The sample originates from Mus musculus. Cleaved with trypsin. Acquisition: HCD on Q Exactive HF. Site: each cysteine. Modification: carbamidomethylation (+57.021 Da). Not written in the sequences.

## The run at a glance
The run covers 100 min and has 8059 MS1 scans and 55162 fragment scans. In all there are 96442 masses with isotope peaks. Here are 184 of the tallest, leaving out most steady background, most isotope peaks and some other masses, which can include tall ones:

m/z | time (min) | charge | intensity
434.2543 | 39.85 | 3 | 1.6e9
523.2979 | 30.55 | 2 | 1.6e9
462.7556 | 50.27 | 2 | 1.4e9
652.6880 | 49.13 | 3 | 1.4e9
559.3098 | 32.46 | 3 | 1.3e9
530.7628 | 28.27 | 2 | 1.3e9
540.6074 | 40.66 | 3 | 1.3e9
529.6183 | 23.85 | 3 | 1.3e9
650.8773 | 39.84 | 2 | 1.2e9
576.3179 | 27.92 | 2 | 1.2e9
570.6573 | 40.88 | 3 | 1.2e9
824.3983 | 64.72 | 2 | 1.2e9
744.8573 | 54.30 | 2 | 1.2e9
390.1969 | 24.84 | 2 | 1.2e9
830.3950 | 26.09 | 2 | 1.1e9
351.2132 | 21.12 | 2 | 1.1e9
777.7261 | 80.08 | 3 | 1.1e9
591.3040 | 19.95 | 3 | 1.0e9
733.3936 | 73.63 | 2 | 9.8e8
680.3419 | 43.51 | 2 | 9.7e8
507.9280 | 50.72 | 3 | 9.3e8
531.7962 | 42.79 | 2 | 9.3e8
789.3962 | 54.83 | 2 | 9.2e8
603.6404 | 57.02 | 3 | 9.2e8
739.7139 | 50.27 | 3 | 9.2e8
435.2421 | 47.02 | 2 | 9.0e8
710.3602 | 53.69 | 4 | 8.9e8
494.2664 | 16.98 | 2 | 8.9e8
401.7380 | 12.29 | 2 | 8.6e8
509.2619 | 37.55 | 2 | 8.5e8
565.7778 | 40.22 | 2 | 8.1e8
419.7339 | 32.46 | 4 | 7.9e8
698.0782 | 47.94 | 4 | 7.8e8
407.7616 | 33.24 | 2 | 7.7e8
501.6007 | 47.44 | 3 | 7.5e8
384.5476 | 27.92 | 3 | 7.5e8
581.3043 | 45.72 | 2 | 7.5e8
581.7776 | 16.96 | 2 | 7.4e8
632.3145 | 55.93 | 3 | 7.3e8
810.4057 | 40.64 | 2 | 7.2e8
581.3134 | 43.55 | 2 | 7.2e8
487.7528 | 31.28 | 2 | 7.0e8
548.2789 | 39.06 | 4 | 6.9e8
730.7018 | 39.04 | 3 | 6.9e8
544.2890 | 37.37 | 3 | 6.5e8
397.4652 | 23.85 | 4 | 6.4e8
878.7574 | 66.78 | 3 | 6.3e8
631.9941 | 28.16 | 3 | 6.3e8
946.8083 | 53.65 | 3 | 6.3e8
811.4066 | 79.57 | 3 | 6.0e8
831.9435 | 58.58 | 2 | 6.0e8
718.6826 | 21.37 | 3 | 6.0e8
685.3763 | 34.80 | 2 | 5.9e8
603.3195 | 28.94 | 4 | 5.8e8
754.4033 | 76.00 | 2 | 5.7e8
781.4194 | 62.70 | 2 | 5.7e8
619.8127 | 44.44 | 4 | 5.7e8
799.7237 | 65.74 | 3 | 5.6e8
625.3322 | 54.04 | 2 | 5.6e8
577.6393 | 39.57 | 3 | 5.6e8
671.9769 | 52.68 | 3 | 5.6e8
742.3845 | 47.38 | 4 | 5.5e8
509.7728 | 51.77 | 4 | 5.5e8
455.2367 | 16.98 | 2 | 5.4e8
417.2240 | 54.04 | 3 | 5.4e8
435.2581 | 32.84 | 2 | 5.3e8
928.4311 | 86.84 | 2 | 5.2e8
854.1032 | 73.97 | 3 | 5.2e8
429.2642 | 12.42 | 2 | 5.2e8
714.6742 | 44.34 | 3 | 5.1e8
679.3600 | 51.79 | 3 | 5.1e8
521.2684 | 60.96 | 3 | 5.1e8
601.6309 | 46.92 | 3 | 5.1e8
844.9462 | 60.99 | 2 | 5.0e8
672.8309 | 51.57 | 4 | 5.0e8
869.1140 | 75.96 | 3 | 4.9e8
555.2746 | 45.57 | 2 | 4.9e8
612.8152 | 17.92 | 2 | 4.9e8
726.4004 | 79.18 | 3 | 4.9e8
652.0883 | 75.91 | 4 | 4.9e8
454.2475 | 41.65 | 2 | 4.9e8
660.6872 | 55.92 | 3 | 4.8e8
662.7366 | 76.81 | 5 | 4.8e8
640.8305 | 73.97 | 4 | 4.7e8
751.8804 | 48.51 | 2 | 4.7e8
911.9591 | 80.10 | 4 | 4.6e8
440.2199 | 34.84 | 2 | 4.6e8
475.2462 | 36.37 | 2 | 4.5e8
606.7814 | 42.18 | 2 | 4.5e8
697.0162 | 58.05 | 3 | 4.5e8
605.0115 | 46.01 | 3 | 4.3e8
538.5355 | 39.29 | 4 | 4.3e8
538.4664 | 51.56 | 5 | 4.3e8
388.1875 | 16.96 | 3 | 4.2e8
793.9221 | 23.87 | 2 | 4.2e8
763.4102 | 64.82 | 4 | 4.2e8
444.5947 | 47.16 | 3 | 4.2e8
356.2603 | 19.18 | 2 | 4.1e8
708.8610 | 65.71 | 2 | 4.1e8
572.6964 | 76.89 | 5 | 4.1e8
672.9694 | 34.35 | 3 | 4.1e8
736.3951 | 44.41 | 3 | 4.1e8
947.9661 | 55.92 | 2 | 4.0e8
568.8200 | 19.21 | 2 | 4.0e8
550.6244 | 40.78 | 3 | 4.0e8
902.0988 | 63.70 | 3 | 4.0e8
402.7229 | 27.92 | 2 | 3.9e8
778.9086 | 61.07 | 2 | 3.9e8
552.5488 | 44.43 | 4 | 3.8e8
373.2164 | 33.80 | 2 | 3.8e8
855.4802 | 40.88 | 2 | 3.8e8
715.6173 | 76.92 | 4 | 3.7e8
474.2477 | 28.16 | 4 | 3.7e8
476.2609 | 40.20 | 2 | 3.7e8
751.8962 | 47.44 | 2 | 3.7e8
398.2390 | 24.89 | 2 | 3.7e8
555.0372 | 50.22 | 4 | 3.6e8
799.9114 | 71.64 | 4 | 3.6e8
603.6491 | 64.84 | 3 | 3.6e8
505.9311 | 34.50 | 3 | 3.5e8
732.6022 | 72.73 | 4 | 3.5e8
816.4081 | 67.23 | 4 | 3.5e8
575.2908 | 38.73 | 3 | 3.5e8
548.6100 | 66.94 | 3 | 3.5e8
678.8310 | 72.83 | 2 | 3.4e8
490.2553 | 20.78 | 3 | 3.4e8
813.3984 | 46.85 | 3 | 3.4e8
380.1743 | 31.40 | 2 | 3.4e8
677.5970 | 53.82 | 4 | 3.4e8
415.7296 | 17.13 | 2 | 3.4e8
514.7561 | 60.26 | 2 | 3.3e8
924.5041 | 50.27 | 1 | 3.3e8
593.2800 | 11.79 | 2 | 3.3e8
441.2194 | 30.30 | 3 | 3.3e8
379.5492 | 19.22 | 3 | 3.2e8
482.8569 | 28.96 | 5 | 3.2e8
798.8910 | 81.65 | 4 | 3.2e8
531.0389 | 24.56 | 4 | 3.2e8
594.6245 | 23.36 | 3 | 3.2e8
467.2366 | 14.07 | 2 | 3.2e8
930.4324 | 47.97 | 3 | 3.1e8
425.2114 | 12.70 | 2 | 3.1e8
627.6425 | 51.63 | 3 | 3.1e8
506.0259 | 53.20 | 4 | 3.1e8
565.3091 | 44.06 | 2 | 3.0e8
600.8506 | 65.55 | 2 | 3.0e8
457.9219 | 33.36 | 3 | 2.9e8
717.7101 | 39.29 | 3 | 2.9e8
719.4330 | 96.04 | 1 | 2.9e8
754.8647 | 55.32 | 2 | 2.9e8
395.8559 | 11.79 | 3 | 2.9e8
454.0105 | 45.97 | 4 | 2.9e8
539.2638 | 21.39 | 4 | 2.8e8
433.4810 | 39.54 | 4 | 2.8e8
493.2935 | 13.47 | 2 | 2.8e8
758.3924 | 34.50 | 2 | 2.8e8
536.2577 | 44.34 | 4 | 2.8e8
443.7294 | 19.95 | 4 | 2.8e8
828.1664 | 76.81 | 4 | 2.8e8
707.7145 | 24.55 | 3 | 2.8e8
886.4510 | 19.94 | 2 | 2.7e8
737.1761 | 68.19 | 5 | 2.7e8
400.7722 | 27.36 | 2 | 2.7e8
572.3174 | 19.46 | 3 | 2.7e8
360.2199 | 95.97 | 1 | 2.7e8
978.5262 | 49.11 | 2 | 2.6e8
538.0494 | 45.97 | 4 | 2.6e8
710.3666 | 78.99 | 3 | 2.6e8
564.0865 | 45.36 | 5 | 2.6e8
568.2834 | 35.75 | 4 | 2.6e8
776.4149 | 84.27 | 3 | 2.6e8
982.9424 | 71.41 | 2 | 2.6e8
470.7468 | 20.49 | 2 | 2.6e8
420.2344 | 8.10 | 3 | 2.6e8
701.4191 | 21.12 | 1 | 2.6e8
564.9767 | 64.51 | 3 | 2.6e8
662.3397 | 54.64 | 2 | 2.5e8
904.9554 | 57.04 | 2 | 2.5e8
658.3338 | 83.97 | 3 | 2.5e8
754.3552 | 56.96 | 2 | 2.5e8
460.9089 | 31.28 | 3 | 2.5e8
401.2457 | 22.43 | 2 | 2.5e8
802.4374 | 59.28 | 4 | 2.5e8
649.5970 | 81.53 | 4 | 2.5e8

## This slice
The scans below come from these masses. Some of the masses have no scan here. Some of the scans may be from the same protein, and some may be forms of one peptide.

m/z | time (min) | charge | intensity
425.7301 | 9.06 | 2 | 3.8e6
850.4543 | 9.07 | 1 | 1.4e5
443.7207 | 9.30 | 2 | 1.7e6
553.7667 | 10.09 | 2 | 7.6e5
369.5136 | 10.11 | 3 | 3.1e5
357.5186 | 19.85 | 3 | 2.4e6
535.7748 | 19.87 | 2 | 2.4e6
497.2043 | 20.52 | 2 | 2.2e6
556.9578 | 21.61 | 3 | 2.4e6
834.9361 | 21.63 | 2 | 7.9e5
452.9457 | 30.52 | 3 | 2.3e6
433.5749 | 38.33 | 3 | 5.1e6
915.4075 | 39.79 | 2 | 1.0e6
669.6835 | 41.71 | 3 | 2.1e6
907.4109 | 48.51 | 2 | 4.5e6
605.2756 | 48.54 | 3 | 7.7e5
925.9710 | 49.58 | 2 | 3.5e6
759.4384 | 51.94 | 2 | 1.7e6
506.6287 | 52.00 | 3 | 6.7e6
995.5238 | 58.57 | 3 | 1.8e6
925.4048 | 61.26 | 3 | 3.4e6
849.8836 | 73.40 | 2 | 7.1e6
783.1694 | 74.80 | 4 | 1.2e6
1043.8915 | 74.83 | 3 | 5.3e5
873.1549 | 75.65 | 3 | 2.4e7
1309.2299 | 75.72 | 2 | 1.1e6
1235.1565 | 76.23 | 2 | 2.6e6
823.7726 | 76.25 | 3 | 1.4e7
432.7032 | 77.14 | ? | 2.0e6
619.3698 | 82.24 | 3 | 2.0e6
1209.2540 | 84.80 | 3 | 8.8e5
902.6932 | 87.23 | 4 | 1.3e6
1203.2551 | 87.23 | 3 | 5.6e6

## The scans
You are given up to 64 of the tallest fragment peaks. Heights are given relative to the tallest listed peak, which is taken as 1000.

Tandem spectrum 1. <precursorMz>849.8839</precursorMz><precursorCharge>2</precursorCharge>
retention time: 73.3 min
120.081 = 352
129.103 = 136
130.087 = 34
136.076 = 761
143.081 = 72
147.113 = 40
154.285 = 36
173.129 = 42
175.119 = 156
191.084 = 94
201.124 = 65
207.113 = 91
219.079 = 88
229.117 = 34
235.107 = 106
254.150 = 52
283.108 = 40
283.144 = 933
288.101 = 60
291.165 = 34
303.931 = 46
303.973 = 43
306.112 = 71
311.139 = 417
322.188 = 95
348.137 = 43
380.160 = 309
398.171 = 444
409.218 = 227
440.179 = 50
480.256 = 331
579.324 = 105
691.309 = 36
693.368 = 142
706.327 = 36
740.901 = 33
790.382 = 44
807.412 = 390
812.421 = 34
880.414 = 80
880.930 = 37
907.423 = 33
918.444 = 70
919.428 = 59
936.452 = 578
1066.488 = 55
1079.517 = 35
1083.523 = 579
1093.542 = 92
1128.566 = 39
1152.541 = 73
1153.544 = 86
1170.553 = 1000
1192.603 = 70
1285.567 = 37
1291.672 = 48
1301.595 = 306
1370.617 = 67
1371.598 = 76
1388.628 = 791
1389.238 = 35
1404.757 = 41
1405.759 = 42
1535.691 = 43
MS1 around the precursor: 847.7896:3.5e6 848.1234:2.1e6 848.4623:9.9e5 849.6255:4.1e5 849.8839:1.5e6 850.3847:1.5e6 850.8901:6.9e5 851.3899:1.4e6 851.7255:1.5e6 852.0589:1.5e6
Sequence: YFSMSFENNVASFR - 99%
From: Titin (Ttn, A2ASS6)
Fragment matches: 175.119 y1 +R | 322.188 y2 +F | 409.218 y3 +S | 480.256 y4 +A | 579.324 y5 +V | 693.368 y6 +N | 807.412 y7 +N | 936.452 y8 +E | 1083.523 y9 +F | 1170.553 y10 +S | 1301.595 y11 +M | 1388.628 y12 +S | 1535.691 y13 +F | 311.139 b2 +YF | 398.171 b3 +S | 790.382 y7-NH3 | 918.444 y8-H2O | 919.428 y8-NH3 | 1066.488 y9-NH3 | 1152.541 y10-H2O | 1370.617 y12-H2O | 1371.598 y12-NH3 | 380.160 b3-H2O | 283.144 a2 | 191.084 SM-CO internal | 207.113 FS-CO internal | 219.079 SM internal | 235.107 FS internal | 288.101 SMS-H2O internal | 306.112 SMS internal | 120.081 immonium F | 136.076 immonium Y | 1153.544 y10-H2O isotope

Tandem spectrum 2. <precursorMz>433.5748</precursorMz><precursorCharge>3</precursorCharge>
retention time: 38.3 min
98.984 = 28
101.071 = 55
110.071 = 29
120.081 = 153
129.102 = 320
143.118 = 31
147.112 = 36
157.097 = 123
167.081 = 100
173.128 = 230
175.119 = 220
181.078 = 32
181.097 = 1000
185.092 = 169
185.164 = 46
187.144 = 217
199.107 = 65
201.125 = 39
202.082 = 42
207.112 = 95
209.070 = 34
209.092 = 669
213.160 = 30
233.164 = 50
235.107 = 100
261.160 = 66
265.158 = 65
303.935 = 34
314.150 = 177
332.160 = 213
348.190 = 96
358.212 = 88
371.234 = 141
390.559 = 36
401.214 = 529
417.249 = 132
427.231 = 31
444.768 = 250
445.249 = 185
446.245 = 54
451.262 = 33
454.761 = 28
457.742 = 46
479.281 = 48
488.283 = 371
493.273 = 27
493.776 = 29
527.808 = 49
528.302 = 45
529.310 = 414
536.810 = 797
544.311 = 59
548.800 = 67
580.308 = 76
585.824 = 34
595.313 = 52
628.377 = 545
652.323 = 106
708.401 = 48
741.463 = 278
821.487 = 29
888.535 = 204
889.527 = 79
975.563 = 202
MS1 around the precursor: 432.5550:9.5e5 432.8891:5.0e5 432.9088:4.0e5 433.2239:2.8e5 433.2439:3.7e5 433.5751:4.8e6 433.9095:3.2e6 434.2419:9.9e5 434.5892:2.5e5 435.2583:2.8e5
Sequence: EPPSFLVKPER - 99%
From: Titin (Ttn, A2ASS6)
Fragment matches: 175.119 y1 +R | 401.214 y3 +PE | 529.310 y4 +K | 265.158 y4++ | 628.377 y5 +V | 741.463 y6 +L | 371.234 y6++ | 888.535 y7 +F | 444.768 y7++ | 975.563 y8 +S | 488.283 y8++ | 536.810 y9++ +P | 358.212 y9+++ | 390.559 y10+++ +P | 479.281 y8-H2O++ | 527.808 y9-H2O++ | 528.302 y9-NH3++ | 209.092 b2-H2O | 199.107 a2 | 157.097 PS-CO internal | 167.081 PS-H2O internal | 185.092 PS internal | 185.164 LV-CO internal | 207.112 SF-CO internal | 213.160 LV internal | 233.164 FL-CO internal | 235.107 SF internal | 261.160 FL internal | 314.150 PSF-H2O internal | 332.160 PSF internal | 348.190 SFL internal | 544.311 PSFLV internal | 120.081 immonium F

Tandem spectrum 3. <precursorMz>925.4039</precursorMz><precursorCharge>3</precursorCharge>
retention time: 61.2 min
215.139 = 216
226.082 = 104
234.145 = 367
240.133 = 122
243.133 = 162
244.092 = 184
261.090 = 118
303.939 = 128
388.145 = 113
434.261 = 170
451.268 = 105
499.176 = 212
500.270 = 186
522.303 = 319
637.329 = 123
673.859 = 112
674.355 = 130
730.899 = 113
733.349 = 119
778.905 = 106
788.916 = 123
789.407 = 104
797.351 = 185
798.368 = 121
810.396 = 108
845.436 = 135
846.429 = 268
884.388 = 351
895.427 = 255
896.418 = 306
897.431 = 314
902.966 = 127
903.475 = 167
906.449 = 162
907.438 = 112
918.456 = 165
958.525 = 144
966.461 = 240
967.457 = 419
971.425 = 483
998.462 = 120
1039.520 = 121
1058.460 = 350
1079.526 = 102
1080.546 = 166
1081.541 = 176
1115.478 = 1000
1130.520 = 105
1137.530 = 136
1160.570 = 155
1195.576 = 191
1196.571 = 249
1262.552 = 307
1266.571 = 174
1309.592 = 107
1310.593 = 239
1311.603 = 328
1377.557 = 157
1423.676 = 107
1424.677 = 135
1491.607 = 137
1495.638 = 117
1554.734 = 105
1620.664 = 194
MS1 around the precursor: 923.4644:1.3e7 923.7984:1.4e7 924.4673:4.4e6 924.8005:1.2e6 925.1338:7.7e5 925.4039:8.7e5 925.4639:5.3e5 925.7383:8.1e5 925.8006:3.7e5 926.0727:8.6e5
Sequence: QDSGQYTFKVENDFGSSSCDAYLR - 99%
From: Titin (Ttn, A2ASS6)
Fragment matches: 451.268 y3 +YLR | 522.303 y4 +A | 637.329 y5 +D | 797.351 y6 +C | 884.388 y7 +S | 971.425 y8 +S | 1058.460 y9 +S | 1115.478 y10 +G | 1262.552 y11 +F | 1377.557 y12 +D | 1491.607 y13 +N | 1620.664 y14 +E | 244.092 b2 +QD | 388.145 b4 +SG | 226.082 b2-H2O | 499.176 b5-NH3 | 1137.530 b10-NH3 | 1266.571 b11-NH3 | 1495.638 b13-NH3

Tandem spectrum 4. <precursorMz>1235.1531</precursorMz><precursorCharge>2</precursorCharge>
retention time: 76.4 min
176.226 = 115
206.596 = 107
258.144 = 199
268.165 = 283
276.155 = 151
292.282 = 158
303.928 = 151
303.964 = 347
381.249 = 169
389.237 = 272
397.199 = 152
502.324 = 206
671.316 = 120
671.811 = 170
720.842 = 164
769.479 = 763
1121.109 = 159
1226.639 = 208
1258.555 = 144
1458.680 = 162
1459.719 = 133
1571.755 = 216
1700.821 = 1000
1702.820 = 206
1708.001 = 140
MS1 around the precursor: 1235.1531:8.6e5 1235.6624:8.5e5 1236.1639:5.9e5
Sequence: NDGGVRENMATLTVLEPAVIIEK - 90%
From: Titin (Ttn, A2ASS6)
Fragment matches: 276.155 y2 +EK | 389.237 y3 +I | 502.324 y4 +I | 769.479 y7 +PAV | 1700.821 b16 | 258.144 y2-H2O | 671.316 b13-H2O++ | 671.811 b13-NH3++ | 720.842 b14-H2O++ | 1226.639 parent-NH3++ | 268.165 PAV internal | 381.249 PAVI internal

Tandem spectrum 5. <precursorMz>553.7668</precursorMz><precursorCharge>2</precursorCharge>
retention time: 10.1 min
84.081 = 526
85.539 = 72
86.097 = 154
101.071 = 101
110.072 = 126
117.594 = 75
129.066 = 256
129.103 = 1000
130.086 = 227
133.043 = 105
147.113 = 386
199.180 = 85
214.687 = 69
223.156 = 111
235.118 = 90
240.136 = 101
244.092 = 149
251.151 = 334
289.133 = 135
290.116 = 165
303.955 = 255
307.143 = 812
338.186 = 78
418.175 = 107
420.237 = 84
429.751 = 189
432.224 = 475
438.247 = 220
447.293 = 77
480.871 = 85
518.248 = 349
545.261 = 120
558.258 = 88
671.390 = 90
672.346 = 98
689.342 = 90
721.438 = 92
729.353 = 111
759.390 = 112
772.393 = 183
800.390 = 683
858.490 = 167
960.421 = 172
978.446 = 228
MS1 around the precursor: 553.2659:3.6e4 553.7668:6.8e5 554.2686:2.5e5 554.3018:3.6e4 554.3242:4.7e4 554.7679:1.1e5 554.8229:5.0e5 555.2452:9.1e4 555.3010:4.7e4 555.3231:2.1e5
Sequence: AGDSARLECK - 99%
From: Titin (Ttn, A2ASS6)
Fragment matches: 147.113 y1 +K | 307.143 y2 +C | 432.224 y7++ | 518.248 y9++ +GD | 129.066 b2 +AG | 244.092 b3 +D | 558.258 b6 +SAR | 800.390 b8 +LE | 960.421 b9 +C | 129.103 y1-H2O | 130.086 y1-NH3 | 289.133 y2-H2O | 290.116 y2-NH3 | 418.175 y3-H2O | 101.071 a2 | 772.393 a8 | 84.081 immonium K-NH3 | 86.097 immonium L/I | 133.043 immonium C(cam)

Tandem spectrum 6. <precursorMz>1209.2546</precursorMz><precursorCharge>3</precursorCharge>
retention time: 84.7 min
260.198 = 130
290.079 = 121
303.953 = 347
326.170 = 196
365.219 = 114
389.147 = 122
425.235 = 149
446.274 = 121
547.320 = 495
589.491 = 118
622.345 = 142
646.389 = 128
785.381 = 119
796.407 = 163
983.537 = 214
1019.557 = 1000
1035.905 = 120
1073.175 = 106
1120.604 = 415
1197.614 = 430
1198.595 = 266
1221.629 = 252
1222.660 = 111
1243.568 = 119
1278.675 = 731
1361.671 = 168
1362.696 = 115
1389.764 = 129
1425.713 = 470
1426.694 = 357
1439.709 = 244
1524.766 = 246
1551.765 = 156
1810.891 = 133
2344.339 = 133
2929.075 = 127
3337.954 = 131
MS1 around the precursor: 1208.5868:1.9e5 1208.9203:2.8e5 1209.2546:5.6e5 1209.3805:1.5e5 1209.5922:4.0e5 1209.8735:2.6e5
Sequence: ELEPVEVVKDSDVELECEVM[+15.9949]GTTPFEVTWLK picked at isotope +2 - 90%
From: Titin (Ttn, A2ASS6)
Fragment matches: 260.198 y2 +LK | 446.274 y3 +W | 547.320 y4 +T | 646.389 y5 +V | 1019.557 y8 +PFE | 1120.604 y9 +T | 1221.629 y10 +T | 1278.675 y11 +G | 1425.713 y12 +M[+15.9949] | 1524.766 y13 +V | 1243.568 y21++ | 796.407 b7 | 1439.709 b13 | 1810.891 b16 +ELE | 1551.765 b14-NH3 | 290.079 EC internal | 326.170 EPV internal | 389.147 CEV internal | 425.235 PVEV internal

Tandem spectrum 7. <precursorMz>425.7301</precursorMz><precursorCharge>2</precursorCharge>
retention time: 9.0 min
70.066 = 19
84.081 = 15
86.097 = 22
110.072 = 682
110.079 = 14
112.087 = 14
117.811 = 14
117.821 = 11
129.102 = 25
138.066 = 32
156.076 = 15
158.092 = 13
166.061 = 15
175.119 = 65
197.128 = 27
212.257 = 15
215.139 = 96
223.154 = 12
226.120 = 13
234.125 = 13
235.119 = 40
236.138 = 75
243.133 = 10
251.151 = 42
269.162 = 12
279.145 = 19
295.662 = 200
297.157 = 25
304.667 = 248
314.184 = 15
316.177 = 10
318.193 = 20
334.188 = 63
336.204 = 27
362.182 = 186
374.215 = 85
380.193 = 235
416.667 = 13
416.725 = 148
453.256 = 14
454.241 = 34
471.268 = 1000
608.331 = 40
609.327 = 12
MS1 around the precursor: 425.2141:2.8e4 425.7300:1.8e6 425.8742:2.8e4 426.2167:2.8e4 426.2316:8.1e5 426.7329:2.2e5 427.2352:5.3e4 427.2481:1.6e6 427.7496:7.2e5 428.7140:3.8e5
Sequence: ELHPGAAR - 99%
From: Titin (Ttn, A2ASS6)
Fragment matches: 175.119 y1 +R | 374.215 y4 +GAA | 471.268 y5 +P | 236.138 y5++ | 608.331 y6 +H | 304.667 y6++ | 243.133 b2 +EL | 380.193 b3 +H | 158.092 y1-NH3 | 454.241 y5-NH3 | 362.182 b3-H2O | 215.139 a2 | 416.725 parent-H2O++ | 223.154 LH-CO internal | 226.120 PGA internal | 235.119 HP internal | 251.151 LH internal | 297.157 PGAA internal | 70.066 immonium P | 86.097 immonium L/I | 110.072 immonium H | 112.087 immonium R-NH3

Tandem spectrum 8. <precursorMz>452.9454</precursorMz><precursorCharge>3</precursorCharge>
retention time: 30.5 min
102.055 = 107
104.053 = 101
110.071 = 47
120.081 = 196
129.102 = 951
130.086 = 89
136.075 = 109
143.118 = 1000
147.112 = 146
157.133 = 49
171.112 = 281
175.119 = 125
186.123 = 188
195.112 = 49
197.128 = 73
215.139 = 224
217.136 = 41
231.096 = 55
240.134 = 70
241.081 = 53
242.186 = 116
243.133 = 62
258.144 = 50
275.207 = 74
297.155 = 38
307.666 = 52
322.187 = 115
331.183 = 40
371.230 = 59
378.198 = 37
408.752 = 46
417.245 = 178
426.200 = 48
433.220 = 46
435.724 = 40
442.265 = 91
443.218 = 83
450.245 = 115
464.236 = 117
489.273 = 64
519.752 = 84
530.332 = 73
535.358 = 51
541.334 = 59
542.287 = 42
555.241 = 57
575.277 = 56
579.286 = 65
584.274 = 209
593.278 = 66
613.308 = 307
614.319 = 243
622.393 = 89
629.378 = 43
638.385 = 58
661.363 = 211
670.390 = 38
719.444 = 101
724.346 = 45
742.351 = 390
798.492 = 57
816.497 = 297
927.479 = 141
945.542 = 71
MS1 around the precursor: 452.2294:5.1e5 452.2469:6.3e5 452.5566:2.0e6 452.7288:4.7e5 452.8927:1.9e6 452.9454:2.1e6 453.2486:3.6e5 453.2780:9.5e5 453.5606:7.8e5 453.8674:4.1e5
Sequence: VALKEPPSFIKK - 99%
From: Titin (Ttn, A2ASS6)
Fragment matches: 147.112 y1 +K | 275.207 y2 +K | 535.358 y4 +FI | 622.393 y5 +S | 719.444 y6 +P | 816.497 y7 +P | 408.752 y7++ | 945.542 y8 +E | 629.378 y11++ +ALK | 171.112 b2 +VA | 541.334 b5 +LKE | 638.385 b6 +P | 129.102 y1-H2O | 130.086 y1-NH3 | 798.492 y7-H2O | 143.118 a2 | 371.230 LKE internal | 442.265 ALKE internal | 670.390 PPSFIK internal | 102.055 immonium E | 120.081 immonium F

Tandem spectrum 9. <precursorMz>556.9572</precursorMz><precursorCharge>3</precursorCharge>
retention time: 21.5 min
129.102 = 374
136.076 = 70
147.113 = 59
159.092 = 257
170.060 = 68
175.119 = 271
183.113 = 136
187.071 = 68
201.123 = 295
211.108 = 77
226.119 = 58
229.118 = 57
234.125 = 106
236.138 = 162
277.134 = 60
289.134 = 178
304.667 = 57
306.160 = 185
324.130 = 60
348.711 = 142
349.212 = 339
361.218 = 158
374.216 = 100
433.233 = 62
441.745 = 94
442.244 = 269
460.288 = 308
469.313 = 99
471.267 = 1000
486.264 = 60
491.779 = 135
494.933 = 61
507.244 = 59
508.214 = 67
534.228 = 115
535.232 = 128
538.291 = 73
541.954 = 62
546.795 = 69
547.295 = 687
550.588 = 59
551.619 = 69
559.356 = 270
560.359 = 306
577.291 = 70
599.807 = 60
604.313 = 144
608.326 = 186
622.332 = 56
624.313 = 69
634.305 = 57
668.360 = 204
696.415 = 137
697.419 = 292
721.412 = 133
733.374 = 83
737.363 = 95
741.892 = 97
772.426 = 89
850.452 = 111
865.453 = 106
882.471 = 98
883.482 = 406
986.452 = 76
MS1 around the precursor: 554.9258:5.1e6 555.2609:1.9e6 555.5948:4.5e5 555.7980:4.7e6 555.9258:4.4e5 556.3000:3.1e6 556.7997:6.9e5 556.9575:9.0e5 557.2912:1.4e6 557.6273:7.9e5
Relative to scan 7, the neutral mass is about 818.40 Da heavier. Shared peaks include that scan's y1, y4, y5, y5++, y6 and y6++.
Sequence: WFKDNKELHPGAAR - 99%
From: Titin (Ttn, A2ASS6)
Fragment matches: 175.119 y1 +R | 374.216 y4 +GAA | 471.267 y5 +P | 236.138 y5++ | 608.326 y6 +H | 304.667 y6++ | 721.412 y7 +L | 850.452 y8 +E | 546.795 y10++ +NK | 604.313 y11++ +D | 668.360 y12++ +K | 741.892 y13++ +F | 494.933 y13+++ | 599.807 b9++ | 538.291 y10-NH3++ | 733.374 y13-NH3++ | 306.160 a2 | 226.119 PGA internal | 486.264 KDNK internal | 159.092 immonium W

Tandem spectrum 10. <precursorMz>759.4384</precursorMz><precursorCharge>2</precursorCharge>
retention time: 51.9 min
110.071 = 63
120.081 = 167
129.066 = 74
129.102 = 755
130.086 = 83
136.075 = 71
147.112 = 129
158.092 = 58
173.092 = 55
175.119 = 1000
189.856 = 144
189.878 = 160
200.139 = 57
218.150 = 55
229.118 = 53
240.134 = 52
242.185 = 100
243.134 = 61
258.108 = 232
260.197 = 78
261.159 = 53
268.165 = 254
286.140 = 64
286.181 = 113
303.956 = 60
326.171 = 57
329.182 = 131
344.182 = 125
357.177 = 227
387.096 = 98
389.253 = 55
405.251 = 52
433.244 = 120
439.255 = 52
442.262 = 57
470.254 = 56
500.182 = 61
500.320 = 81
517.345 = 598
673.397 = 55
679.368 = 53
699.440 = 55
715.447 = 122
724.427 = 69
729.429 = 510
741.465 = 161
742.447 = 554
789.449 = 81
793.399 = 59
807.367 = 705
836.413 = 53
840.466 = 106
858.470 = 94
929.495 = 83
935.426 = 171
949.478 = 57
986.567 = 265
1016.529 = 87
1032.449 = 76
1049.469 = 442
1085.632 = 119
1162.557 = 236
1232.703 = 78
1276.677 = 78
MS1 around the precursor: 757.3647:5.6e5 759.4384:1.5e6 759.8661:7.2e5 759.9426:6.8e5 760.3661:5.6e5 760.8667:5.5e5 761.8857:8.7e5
Sequence: ATIFVKEPPQFIK - 98%
From: Titin (Ttn, A2ASS6)
Fragment matches: 147.112 y1 +K | 260.197 y2 +I | 729.429 y6 | 858.470 y7 +E | 986.567 y8 +K | 1085.632 y9 +V | 1232.703 y10 +F | 673.397 y11++ +I | 173.092 b2 +AT | 433.244 b4 +IF | 789.449 b7 +VKE | 129.102 y1-H2O | 130.086 y1-NH3 | 242.185 y2-H2O | 389.253 y3-H2O | 840.466 y7-H2O | 268.165 b3-H2O | 405.251 a4 | 120.081 immonium F
Probable second peptide in the scan: AGEVINQPMMMAAR (2+), giving 129.066 b2 | 175.119 y1 | 258.108 b3 | 357.177 b4 | 807.367 y7 | 935.426 y8 | 1049.469 y9 | 1162.557 y10

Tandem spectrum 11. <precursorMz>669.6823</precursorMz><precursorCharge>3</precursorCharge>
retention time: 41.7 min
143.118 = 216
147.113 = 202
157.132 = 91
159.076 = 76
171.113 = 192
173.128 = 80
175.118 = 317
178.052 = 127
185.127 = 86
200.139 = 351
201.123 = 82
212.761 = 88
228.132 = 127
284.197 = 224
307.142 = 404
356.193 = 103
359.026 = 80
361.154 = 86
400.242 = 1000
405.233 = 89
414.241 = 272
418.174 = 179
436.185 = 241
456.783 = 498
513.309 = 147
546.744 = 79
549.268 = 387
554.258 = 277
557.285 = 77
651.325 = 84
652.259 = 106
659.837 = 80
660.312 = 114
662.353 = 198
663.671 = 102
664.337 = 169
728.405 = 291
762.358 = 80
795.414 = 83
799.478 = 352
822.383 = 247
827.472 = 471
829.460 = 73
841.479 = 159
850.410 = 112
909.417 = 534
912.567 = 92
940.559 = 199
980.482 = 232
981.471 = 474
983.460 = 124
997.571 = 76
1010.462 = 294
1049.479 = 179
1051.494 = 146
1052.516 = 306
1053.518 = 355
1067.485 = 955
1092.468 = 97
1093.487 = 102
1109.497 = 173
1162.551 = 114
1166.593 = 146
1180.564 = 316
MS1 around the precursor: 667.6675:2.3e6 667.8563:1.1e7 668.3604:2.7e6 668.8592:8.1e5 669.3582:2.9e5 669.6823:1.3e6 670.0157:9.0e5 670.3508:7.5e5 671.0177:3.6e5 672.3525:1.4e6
Sequence: RLKDTGGVLGTSCILECK - 99%
From: Titin (Ttn, A2ASS6)
Fragment matches: 147.113 y1 +K | 307.142 y2 +C | 436.185 y3 +E | 549.268 y4 +L | 662.353 y5 +I | 822.383 y6 +C | 909.417 y7 +S | 1010.462 y8 +T | 1067.485 y9 +G | 1180.564 y10 +L | 513.309 b4 | 728.405 b7 +TGG | 827.472 b8 +V | 414.241 b8++ | 940.559 b9 +L | 997.571 b10 +G | 418.174 y3-H2O | 1049.479 y9-H2O | 1162.551 y10-H2O | 660.312 y12-NH3++ | 356.193 b7-NH3++ | 405.233 b8-H2O++ | 664.337 b13-H2O++ | 799.478 a8 | 912.567 a9 | 663.671 parent-H2O+++ | 143.118 LG-CO internal | 159.076 TG internal | 171.113 LG internal | 361.154 SCI internal

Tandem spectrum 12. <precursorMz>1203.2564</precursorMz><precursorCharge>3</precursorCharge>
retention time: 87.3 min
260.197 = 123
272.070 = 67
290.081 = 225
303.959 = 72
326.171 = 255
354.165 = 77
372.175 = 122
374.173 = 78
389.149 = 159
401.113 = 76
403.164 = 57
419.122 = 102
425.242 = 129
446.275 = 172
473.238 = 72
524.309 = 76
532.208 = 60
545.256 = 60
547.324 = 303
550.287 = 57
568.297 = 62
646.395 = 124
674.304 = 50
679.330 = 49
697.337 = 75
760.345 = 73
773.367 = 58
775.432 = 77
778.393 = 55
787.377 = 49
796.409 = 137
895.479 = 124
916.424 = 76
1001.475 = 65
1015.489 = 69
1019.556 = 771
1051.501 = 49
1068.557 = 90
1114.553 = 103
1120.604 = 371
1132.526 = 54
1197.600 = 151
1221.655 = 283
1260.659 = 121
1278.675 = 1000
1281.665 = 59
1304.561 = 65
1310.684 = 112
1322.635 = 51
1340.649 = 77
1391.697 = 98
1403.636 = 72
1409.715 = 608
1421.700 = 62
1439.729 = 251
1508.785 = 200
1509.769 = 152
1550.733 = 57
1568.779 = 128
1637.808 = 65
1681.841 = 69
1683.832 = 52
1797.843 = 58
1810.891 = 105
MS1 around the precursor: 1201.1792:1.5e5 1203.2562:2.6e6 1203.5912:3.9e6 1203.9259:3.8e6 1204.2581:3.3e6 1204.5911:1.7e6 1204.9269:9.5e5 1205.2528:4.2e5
Sequence: ELEPVEVVKDSDVELECEVMGTTPFEVTWLK - 99%
From: Titin (Ttn, A2ASS6)
Fragment matches: 260.197 y2 +LK | 446.275 y3 +W | 547.324 y4 +T | 646.395 y5 +V | 775.432 y6 +E | 1019.556 y8 +PF | 1120.604 y9 +T | 1221.655 y10 +T | 1278.675 y11 +G | 1409.715 y12 +M | 1508.785 y13 +V | 1637.808 y14 +E | 1797.843 y15 +C | 372.175 b3 +ELE | 568.297 b5 +PV | 697.337 b6 +E | 796.409 b7 +V | 895.479 b8 +V | 1340.649 b12 | 1439.729 b13 +V | 1568.779 b14 +E | 1681.841 b15 +L | 1810.891 b16 +E | 1260.659 y11-H2O | 1391.697 y12-H2O | 354.165 b3-H2O | 550.287 b5-H2O | 679.330 b6-H2O | 778.393 b7-H2O | 1322.635 b12-H2O | 1421.700 b13-H2O | 272.070 EC-H2O internal | 290.081 EC internal | 326.171 EPV internal | 374.173 PFE internal | 389.149 CEV internal | 401.113 ECE-H2O internal | 403.164 LEC internal | 419.122 ECE internal | 425.242 PVEV internal | 473.238 PFEV internal | 524.309 PVEVV internal | 532.208 ELEC internal

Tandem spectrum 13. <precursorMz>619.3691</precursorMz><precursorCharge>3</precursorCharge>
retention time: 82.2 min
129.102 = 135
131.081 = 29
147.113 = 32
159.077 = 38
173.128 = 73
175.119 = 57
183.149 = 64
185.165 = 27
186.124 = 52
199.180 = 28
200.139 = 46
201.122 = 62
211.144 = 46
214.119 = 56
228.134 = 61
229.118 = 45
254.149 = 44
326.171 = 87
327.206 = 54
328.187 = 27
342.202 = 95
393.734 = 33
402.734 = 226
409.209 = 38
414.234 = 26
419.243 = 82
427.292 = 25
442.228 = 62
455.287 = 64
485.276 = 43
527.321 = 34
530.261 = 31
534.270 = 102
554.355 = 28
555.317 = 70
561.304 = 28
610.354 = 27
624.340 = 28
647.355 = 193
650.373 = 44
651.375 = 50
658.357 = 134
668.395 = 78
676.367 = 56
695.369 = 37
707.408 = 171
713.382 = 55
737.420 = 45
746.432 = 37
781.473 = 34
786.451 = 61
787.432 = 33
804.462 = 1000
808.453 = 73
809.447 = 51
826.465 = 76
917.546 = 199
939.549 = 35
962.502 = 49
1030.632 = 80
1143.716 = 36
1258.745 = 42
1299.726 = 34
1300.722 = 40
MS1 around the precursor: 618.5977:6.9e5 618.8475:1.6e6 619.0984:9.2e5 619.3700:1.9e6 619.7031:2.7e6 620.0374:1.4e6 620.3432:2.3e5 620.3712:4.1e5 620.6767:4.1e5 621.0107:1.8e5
Sequence: ASINVLDLIIPPSFTKK - 99%
From: Titin (Ttn, A2ASS6)
Fragment matches: 147.113 y1 +K | 610.354 y5 | 707.408 y6 +P | 804.462 y7 +P | 402.734 y7++ | 917.546 y8 +I | 1030.632 y9 +I | 1143.716 y10 +L | 1258.745 y11 +D | 159.077 b2 +AS | 485.276 b5 +INV | 713.382 b7 +LD | 826.465 b8 +L | 939.549 b9 +I | 129.102 y1-H2O | 786.451 y7-H2O | 787.432 y7-NH3 | 393.734 y7-H2O++ | 254.149 b3-H2O | 695.369 b7-H2O | 808.453 b8-H2O | 809.447 b8-NH3 | 131.081 a2 | 173.128 SI-CO internal | 183.149 IP-CO internal | 186.124 NV-CO internal | 200.139 IN-CO internal | 201.122 SI internal | 211.144 IP internal | 214.119 NV internal | 228.134 IN internal | 229.118 LD internal | 328.187 VLD internal | 342.202 LDL internal | 414.234 SINV internal | 442.228 NVLD internal | 455.287 LDLI internal | 530.261 PPSFT internal | 561.304 PSFTK internal | 658.357 PPSFTK internal

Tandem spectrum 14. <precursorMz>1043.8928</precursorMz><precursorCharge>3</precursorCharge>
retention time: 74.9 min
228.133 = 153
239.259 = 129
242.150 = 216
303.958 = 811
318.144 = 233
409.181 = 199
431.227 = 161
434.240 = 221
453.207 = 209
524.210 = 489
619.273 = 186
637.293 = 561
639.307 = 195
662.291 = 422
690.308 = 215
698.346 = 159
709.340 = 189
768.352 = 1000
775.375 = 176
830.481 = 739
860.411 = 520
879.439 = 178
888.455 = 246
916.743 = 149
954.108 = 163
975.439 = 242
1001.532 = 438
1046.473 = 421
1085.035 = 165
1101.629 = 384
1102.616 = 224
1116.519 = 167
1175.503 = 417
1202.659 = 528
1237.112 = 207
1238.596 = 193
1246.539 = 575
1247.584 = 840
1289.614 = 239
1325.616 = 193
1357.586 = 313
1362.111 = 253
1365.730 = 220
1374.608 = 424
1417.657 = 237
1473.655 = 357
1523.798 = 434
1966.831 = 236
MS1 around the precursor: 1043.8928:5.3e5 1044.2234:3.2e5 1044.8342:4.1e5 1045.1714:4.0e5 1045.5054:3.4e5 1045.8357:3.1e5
Sequence: LSDHSVEPGKSIILEGTYTGTLPISVTWK picked at isotope +1 - 90%
From: Titin (Ttn, A2ASS6)
Fragment matches: 434.240 y3 +TWK | 830.481 y7 | 1101.629 y10 +GTL | 1202.659 y11 +T | 1365.730 y12 +Y | 1523.798 y14 +GT | 453.207 b4 | 639.307 b6 +SV | 768.352 b7 +E | 1085.035 b21-NH3++

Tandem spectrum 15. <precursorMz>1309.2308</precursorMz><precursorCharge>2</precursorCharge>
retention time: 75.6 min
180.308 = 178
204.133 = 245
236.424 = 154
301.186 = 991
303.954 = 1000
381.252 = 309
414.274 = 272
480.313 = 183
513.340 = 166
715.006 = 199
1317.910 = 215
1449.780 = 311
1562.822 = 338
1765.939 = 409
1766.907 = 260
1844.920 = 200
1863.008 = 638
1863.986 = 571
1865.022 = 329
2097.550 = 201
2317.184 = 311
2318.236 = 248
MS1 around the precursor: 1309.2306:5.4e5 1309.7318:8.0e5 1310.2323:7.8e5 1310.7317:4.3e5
Sequence: ALLTVQEPPSFVKEPEPLEVLPGK - 90%
From: Titin (Ttn, A2ASS6)
Fragment matches: 204.133 y2 +GK | 301.186 y3 +P | 414.274 y4 +L | 513.340 y5 +V | 1765.939 b16 | 1863.008 b17 +P | 381.252 b4-H2O | 480.313 b5-H2O

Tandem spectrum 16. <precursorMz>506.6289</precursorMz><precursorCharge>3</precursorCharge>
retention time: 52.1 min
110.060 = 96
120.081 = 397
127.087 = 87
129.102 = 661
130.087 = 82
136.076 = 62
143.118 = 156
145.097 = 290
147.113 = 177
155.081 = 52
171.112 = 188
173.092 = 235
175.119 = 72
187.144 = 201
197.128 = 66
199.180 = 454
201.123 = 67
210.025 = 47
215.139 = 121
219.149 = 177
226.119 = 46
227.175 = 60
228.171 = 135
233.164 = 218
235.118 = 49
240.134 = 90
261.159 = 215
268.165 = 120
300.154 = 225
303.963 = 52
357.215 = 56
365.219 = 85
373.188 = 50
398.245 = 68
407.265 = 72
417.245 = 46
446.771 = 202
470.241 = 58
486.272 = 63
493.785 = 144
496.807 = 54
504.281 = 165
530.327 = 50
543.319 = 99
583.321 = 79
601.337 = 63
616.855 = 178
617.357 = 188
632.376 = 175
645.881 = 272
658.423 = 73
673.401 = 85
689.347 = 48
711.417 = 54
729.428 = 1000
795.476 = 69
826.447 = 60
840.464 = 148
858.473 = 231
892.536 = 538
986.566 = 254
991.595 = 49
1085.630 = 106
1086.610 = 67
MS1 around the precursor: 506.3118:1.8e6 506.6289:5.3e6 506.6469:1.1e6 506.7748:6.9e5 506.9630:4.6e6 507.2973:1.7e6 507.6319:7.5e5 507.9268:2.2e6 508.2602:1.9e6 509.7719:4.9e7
The same neutral mass as scan 10, at another charge and at about the same time. The peaks in common include scan 10's b2, y1, y6, y7, y8, y9 and y11++.
Sequence: ATIFVKEPPQFIK - 99%
From: Titin (Ttn, A2ASS6)
Fragment matches: 147.113 y1 +K | 407.265 y3 +FI | 268.165 y4++ +Q | 632.376 y5 +P | 729.428 y6 +P | 365.219 y6++ | 858.473 y7 +E | 986.566 y8 +K | 493.785 y8++ | 1085.630 y9 +V | 543.319 y9++ | 616.855 y10++ +F | 673.401 y11++ +I | 173.092 b2 +AT | 129.102 y1-H2O | 130.087 y1-NH3 | 840.464 y7-H2O | 155.081 b2-H2O | 145.097 a2 | 357.215 VKE internal | 373.188 PQF internal | 470.241 PPQF internal | 486.272 PQFI internal | 504.281 FVKE internal | 583.321 PPQFI internal | 120.081 immonium F | 617.357 y10++ isotope

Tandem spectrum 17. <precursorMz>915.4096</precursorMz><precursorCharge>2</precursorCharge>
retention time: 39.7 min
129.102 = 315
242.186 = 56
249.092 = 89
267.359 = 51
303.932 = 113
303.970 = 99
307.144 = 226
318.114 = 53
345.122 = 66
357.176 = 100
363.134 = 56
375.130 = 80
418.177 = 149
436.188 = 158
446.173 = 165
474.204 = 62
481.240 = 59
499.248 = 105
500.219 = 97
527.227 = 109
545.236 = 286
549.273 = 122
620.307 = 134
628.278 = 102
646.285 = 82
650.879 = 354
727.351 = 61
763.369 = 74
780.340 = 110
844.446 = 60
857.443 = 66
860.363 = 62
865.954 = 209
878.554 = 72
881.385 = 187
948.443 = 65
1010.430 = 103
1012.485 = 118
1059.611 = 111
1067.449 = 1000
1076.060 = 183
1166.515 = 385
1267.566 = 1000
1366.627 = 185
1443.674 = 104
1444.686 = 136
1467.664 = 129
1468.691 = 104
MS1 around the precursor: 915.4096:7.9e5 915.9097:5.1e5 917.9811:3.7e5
Sequence: AGSM[+15.9949]TVTVGETCALECK - 99%
From: Titin (Ttn, A2ASS6)
Fragment matches: 307.144 y2 +CK | 436.188 y3 +E | 549.273 y4 +L | 620.307 y5 +A | 780.340 y6 +C | 881.385 y7 +T | 1010.430 y8 +E | 1067.449 y9 +G | 1166.515 y10 +V | 1267.566 y11 +T | 1366.627 y12 +V | 1467.664 y13 +T | 363.134 b4 | 763.369 b8 | 129.102 y1-H2O | 418.177 y3-H2O | 345.122 b4-H2O | 446.173 b5-H2O | 499.248 b6-CH4SO | 545.236 b6-H2O | 646.285 b7-H2O | 249.092 M[+15.9949]T internal | 474.204 CALE internal

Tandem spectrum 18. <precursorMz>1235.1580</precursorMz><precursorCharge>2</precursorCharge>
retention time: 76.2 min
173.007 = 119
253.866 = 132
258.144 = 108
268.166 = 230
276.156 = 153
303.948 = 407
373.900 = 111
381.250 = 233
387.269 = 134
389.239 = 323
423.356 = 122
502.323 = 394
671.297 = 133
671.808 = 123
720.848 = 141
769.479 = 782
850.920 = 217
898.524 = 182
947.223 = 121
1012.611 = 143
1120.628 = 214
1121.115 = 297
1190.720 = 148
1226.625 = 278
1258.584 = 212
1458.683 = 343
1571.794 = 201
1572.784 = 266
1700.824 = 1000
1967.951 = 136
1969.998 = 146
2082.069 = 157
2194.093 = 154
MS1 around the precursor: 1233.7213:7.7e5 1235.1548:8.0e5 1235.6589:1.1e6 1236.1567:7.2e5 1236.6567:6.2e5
Same precursor as scan 4 and at about the same time. Shared peaks include that scan's b16, y2, y3, y4 and y7.
Sequence: NDGGVRENMATLTVLEPAVIIEK - 90%
From: Titin (Ttn, A2ASS6)
Fragment matches: 276.156 y2 +EK | 389.239 y3 +I | 502.323 y4 +I | 769.479 y7 +PAV | 898.524 y8 +E | 1120.628 y21++ | 1258.584 b12 | 1458.683 b14 +TV | 1571.794 b15 +L | 1700.824 b16 +E | 850.920 b16++ | 1967.951 b19 +PAV | 258.144 y2-H2O | 671.808 b13-NH3++ | 720.848 b14-H2O++ | 1226.625 parent-NH3++ | 268.166 PAV internal | 381.250 PAVI internal | 1572.784 b15 isotope

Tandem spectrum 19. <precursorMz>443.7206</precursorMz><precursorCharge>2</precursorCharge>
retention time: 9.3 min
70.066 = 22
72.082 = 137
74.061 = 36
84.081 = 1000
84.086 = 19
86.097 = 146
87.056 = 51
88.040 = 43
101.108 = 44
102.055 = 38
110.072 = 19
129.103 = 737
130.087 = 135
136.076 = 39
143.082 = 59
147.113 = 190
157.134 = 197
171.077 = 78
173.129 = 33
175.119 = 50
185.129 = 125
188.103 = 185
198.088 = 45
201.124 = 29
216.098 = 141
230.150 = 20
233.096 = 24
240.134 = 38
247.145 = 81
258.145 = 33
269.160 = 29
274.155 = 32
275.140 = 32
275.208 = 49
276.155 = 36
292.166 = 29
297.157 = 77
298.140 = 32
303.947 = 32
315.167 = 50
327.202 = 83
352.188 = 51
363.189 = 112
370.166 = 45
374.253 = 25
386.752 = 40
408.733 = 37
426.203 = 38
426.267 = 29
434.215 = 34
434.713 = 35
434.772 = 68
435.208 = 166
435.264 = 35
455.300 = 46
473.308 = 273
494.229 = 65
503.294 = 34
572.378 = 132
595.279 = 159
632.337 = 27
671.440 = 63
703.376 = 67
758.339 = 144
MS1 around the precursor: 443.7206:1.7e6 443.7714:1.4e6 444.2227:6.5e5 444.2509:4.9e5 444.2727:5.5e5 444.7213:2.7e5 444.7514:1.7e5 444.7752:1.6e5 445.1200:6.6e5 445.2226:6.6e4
Sequence: KYTMSEK - 99%
From: Titin (Ttn, A2ASS6)
Fragment matches: 147.113 y1 +K | 276.155 y2 +E | 363.189 y3 +S | 494.229 y4 +M | 595.279 y5 +T | 298.140 y5++ | 758.339 y6 +Y | 292.166 b2 +KY | 129.103 y1-H2O | 130.087 y1-NH3 | 258.145 y2-H2O | 274.155 b2-H2O | 275.140 b2-NH3 | 101.108 a1 | 434.713 parent-H2O++ | 435.208 parent-NH3++ | 74.061 immonium T | 84.081 immonium K-NH3 | 102.055 immonium E | 136.076 immonium Y

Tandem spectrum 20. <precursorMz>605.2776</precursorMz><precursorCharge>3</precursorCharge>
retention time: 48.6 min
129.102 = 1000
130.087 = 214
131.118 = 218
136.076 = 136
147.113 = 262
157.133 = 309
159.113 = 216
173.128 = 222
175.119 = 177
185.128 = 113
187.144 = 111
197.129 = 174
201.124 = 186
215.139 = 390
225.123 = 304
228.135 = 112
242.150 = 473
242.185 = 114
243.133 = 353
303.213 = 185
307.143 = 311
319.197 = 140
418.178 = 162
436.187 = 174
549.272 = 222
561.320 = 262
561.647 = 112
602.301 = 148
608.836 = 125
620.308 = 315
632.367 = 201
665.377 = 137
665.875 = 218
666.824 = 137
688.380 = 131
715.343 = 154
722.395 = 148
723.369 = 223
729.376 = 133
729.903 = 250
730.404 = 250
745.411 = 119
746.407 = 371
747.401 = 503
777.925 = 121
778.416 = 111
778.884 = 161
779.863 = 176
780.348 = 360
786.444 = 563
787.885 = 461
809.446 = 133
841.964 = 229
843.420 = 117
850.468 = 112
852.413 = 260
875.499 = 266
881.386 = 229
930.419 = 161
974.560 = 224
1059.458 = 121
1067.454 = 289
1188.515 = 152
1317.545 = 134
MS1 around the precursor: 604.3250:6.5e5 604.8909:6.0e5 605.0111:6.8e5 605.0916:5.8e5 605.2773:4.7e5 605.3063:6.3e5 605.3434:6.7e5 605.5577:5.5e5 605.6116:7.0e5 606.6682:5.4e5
Compared with scan 17, this peptide measures about 15.99 Da lighter. Recurring here: scan 17's y2, y3, y4, y5, y7 and y9.
Sequence: AGSMTVTVGETCALECK - 99%
From: Titin (Ttn, A2ASS6)
Fragment matches: 147.113 y1 +K | 307.143 y2 +C | 436.187 y3 +E | 549.272 y4 +L | 620.308 y5 +A | 881.386 y7 +TC | 1067.454 y9 +GE | 129.102 y1-H2O | 130.087 y1-NH3 | 418.178 y3-H2O | 602.301 y5-H2O

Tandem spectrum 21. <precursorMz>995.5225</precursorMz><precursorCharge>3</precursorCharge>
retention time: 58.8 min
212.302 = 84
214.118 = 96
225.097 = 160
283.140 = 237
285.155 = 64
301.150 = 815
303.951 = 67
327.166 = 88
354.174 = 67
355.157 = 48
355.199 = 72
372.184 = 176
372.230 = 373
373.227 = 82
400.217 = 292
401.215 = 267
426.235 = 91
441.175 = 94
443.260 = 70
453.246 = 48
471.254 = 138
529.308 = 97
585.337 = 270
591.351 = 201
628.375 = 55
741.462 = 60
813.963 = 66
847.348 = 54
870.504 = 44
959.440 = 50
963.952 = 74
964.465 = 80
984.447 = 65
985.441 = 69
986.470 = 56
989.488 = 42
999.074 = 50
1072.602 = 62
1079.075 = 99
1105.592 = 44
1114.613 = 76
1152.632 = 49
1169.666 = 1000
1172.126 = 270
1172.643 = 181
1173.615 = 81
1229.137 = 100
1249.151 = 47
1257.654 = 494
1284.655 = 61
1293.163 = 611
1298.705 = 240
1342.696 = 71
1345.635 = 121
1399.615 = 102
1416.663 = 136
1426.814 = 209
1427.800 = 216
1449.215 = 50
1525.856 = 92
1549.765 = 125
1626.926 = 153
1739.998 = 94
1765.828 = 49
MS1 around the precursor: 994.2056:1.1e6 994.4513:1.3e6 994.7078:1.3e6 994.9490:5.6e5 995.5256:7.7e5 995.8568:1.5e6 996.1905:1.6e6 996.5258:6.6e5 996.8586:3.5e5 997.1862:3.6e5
Compared with scan 2, the neutral mass is about 1685.84 Da heavier. The peaks in common include scan 2's y3, y4, y5 and y6.
Sequence: VSNVAGDNACSGILTVKEPPSFLVKPER - 99%
From: Titin (Ttn, A2ASS6)
Fragment matches: 401.215 y3 +PER | 529.308 y4 +K | 628.375 y5 +V | 741.462 y6 +L | 1072.602 y9 +PSF | 1169.666 y10 +P | 585.337 y10++ | 1298.705 y11 +E | 1426.814 y12 +K | 1525.856 y13 +V | 1626.926 y14 +T | 813.963 y14++ | 1739.998 y15 +L | 870.504 y15++ | 999.074 y18++ +SGI | 1079.075 y19++ +C | 1114.613 y20++ +A | 1229.137 y22++ +DN | 1257.654 y23++ +G | 1293.163 y24++ +A | 1342.696 y25++ +V | 301.150 b3 +VSN | 400.217 b4 +V | 471.254 b5 +A | 1152.632 y10-NH3 | 1105.592 y20-H2O++ | 1249.151 y23-NH3++ | 1284.655 y24-NH3++ | 283.140 b3-H2O | 453.246 b5-H2O | 443.260 a5 | 214.118 NV internal | 285.155 NVA internal | 355.199 KEP internal | 372.184 SNVA internal

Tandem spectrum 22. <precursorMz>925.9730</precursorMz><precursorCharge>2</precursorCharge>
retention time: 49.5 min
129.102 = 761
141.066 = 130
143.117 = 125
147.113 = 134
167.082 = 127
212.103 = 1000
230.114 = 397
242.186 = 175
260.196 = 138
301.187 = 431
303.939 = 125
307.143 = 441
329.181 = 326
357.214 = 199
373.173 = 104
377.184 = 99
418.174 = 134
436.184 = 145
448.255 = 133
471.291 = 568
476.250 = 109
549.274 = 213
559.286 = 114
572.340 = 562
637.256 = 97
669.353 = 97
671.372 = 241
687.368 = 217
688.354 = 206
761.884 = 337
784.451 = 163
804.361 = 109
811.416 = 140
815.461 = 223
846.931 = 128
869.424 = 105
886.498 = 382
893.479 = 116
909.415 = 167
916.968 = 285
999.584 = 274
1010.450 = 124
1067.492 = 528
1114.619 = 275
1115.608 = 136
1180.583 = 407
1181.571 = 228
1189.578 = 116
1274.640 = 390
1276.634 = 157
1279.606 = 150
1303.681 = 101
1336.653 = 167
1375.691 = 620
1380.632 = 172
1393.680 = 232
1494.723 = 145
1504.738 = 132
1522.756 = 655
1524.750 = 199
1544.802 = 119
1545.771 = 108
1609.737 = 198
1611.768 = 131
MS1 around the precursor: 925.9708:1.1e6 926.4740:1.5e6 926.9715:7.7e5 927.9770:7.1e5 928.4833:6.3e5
Compared with scan 11, the neutral mass is about 156.09 Da lighter. Shared peaks include that scan's y1, y2, y3, y4, y7, y8, y9 and y10. Moved by the same mass: scan 11's b4 to 357.214 (b3 here), b8 to 671.372 (b7 here), b9 to 784.451 (b8 here).
Sequence: LKDTGGVLGTSCILECK - 99%
From: Titin (Ttn, A2ASS6)
Fragment matches: 147.113 y1 +K | 307.143 y2 +C | 436.184 y3 +E | 549.274 y4 +L | 909.415 y7 +SCI | 1010.450 y8 +T | 1067.492 y9 +G | 1180.583 y10 +L | 1336.653 y12 +GV | 1393.680 y13 +G | 1494.723 y14 +T | 1609.737 y15 +D | 869.424 y16++ +K | 242.186 b2 +LK | 357.214 b3 +D | 671.372 b7 | 784.451 b8 +L | 1189.578 b12 | 1544.802 b15 +ILE | 129.102 y1-H2O | 418.174 y3-H2O | 804.361 y6-H2O | 1375.691 y13-H2O | 916.968 parent-H2O++
Probable second peptide in the scan: GTAVFTCDIAKDTPNIK (2+), giving 230.114 b3 | 260.196 y2 | 329.181 b4 | 471.291 y4 | 476.250 b5 | 572.340 y5 | 687.368 y6 | 815.461 y7 | 886.498 y8 | 999.584 y9 | 1274.640 y11 | 1522.756 y13

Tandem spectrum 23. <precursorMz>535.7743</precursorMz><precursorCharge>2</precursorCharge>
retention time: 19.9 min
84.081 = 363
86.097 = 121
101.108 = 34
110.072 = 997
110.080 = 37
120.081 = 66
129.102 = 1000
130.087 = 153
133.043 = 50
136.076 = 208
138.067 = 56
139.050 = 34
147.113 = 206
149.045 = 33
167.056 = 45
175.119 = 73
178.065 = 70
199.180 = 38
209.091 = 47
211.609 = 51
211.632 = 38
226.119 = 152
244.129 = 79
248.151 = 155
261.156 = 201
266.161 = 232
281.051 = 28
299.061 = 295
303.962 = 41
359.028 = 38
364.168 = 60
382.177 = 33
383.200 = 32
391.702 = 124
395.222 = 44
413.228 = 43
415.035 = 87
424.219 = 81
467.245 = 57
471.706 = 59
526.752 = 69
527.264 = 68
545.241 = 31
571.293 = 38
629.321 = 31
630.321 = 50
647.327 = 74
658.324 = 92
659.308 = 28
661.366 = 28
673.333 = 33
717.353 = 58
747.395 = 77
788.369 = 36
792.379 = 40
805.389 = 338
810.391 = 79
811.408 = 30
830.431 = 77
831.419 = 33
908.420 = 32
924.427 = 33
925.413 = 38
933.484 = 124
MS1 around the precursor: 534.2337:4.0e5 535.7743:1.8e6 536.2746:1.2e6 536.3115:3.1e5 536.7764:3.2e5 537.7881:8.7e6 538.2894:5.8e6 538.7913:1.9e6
Sequence: HKFSFYNK - 99%
From: Titin (Ttn, A2ASS6)
Fragment matches: 147.113 y1 +K | 261.156 y2 +N | 424.219 y3 +Y | 571.293 y4 +F | 658.324 y5 +S | 805.389 y6 +F | 933.484 y7 +K | 467.245 y7++ | 266.161 b2 +HK | 413.228 b3 +F | 647.327 b5 +SF | 810.391 b6 +Y | 924.427 b7 +N | 129.102 y1-H2O | 130.087 y1-NH3 | 244.129 y2-NH3 | 788.369 y6-NH3 | 248.151 b2-H2O | 395.222 b3-H2O | 629.321 b5-H2O | 792.379 b6-H2O | 527.264 parent-NH3++ | 364.168 FSF-H2O internal | 382.177 FSF internal | 545.241 FSFY internal | 84.081 immonium K-NH3 | 101.108 immonium K | 110.072 immonium H | 120.081 immonium F | 136.076 immonium Y

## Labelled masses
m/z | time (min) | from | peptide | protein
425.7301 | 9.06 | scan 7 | ELHPGAAR | Ttn
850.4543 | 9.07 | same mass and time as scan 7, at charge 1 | ELHPGAAR | Ttn
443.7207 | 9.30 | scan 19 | KYTMSEK | Ttn
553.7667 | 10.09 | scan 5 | AGDSARLECK | Ttn
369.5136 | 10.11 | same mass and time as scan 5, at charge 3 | AGDSARLECK | Ttn
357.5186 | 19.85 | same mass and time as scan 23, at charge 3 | HKFSFYNK | Ttn
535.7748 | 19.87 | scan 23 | HKFSFYNK | Ttn
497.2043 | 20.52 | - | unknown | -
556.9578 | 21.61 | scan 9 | WFKDNKELHPGAAR | Ttn
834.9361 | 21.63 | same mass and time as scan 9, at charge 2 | WFKDNKELHPGAAR | Ttn
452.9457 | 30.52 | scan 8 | VALKEPPSFIKK | Ttn
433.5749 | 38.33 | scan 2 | EPPSFLVKPER | Ttn
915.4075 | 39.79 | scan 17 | AGSM[+15.9949]TVTVGETCALECK | Ttn
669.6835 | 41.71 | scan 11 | RLKDTGGVLGTSCILECK | Ttn
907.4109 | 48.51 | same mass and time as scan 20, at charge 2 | AGSMTVTVGETCALECK | Ttn
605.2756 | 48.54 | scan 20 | AGSMTVTVGETCALECK | Ttn
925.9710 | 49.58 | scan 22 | LKDTGGVLGTSCILECK | Ttn
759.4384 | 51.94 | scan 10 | ATIFVKEPPQFIK | Ttn
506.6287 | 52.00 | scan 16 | ATIFVKEPPQFIK | Ttn
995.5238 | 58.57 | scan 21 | VSNVAGDNACSGILTVKEPPSFLVKPER | Ttn
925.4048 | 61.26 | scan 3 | QDSGQYTFKVENDFGSSSCDAYLR | Ttn
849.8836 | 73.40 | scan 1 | YFSMSFENNVASFR | Ttn
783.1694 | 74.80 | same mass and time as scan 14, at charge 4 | LSDHSVEPGKSIILEGTYTGTLPISVTWK picked at isotope +1 | Ttn
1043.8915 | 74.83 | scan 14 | LSDHSVEPGKSIILEGTYTGTLPISVTWK picked at isotope +1 | Ttn
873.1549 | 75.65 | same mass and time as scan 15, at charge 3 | ALLTVQEPPSFVKEPEPLEVLPGK | Ttn
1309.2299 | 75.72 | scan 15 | ALLTVQEPPSFVKEPEPLEVLPGK | Ttn
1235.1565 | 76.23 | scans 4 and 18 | NDGGVRENMATLTVLEPAVIIEK | Ttn
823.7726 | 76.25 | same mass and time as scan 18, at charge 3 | NDGGVRENMATLTVLEPAVIIEK | Ttn
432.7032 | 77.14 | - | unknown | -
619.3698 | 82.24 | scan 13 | ASINVLDLIIPPSFTKK | Ttn
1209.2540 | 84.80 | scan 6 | ELEPVEVVKDSDVELECEVM[+15.9949]GTTPFEVTWLK picked at isotope +2 | Ttn
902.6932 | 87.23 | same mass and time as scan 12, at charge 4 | ELEPVEVVKDSDVELECEVMGTTPFEVTWLK | Ttn
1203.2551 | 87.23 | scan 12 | ELEPVEVVKDSDVELECEVMGTTPFEVTWLK | Ttn

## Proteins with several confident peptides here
- Scans 1, 2, 3, 4, 5, 6, 7, 8, 9, 10, 11, 12, 13, 14, 15, 16, 17, 18, 19, 20, 21, 22 and 23: 19 peptides of Titin (Ttn, A2ASS6). These scans cover residues 5552-5568, 5689-5702, 5741-5753, 5848-5878, 5888-5894, 5930-5941, 6074-6087, 6094-6117, 6199-6226, 6325-6334, 6575-6614, 6638-6645, 6693-6710, 6773-6796 and 6880-6908 of its 35213 residues.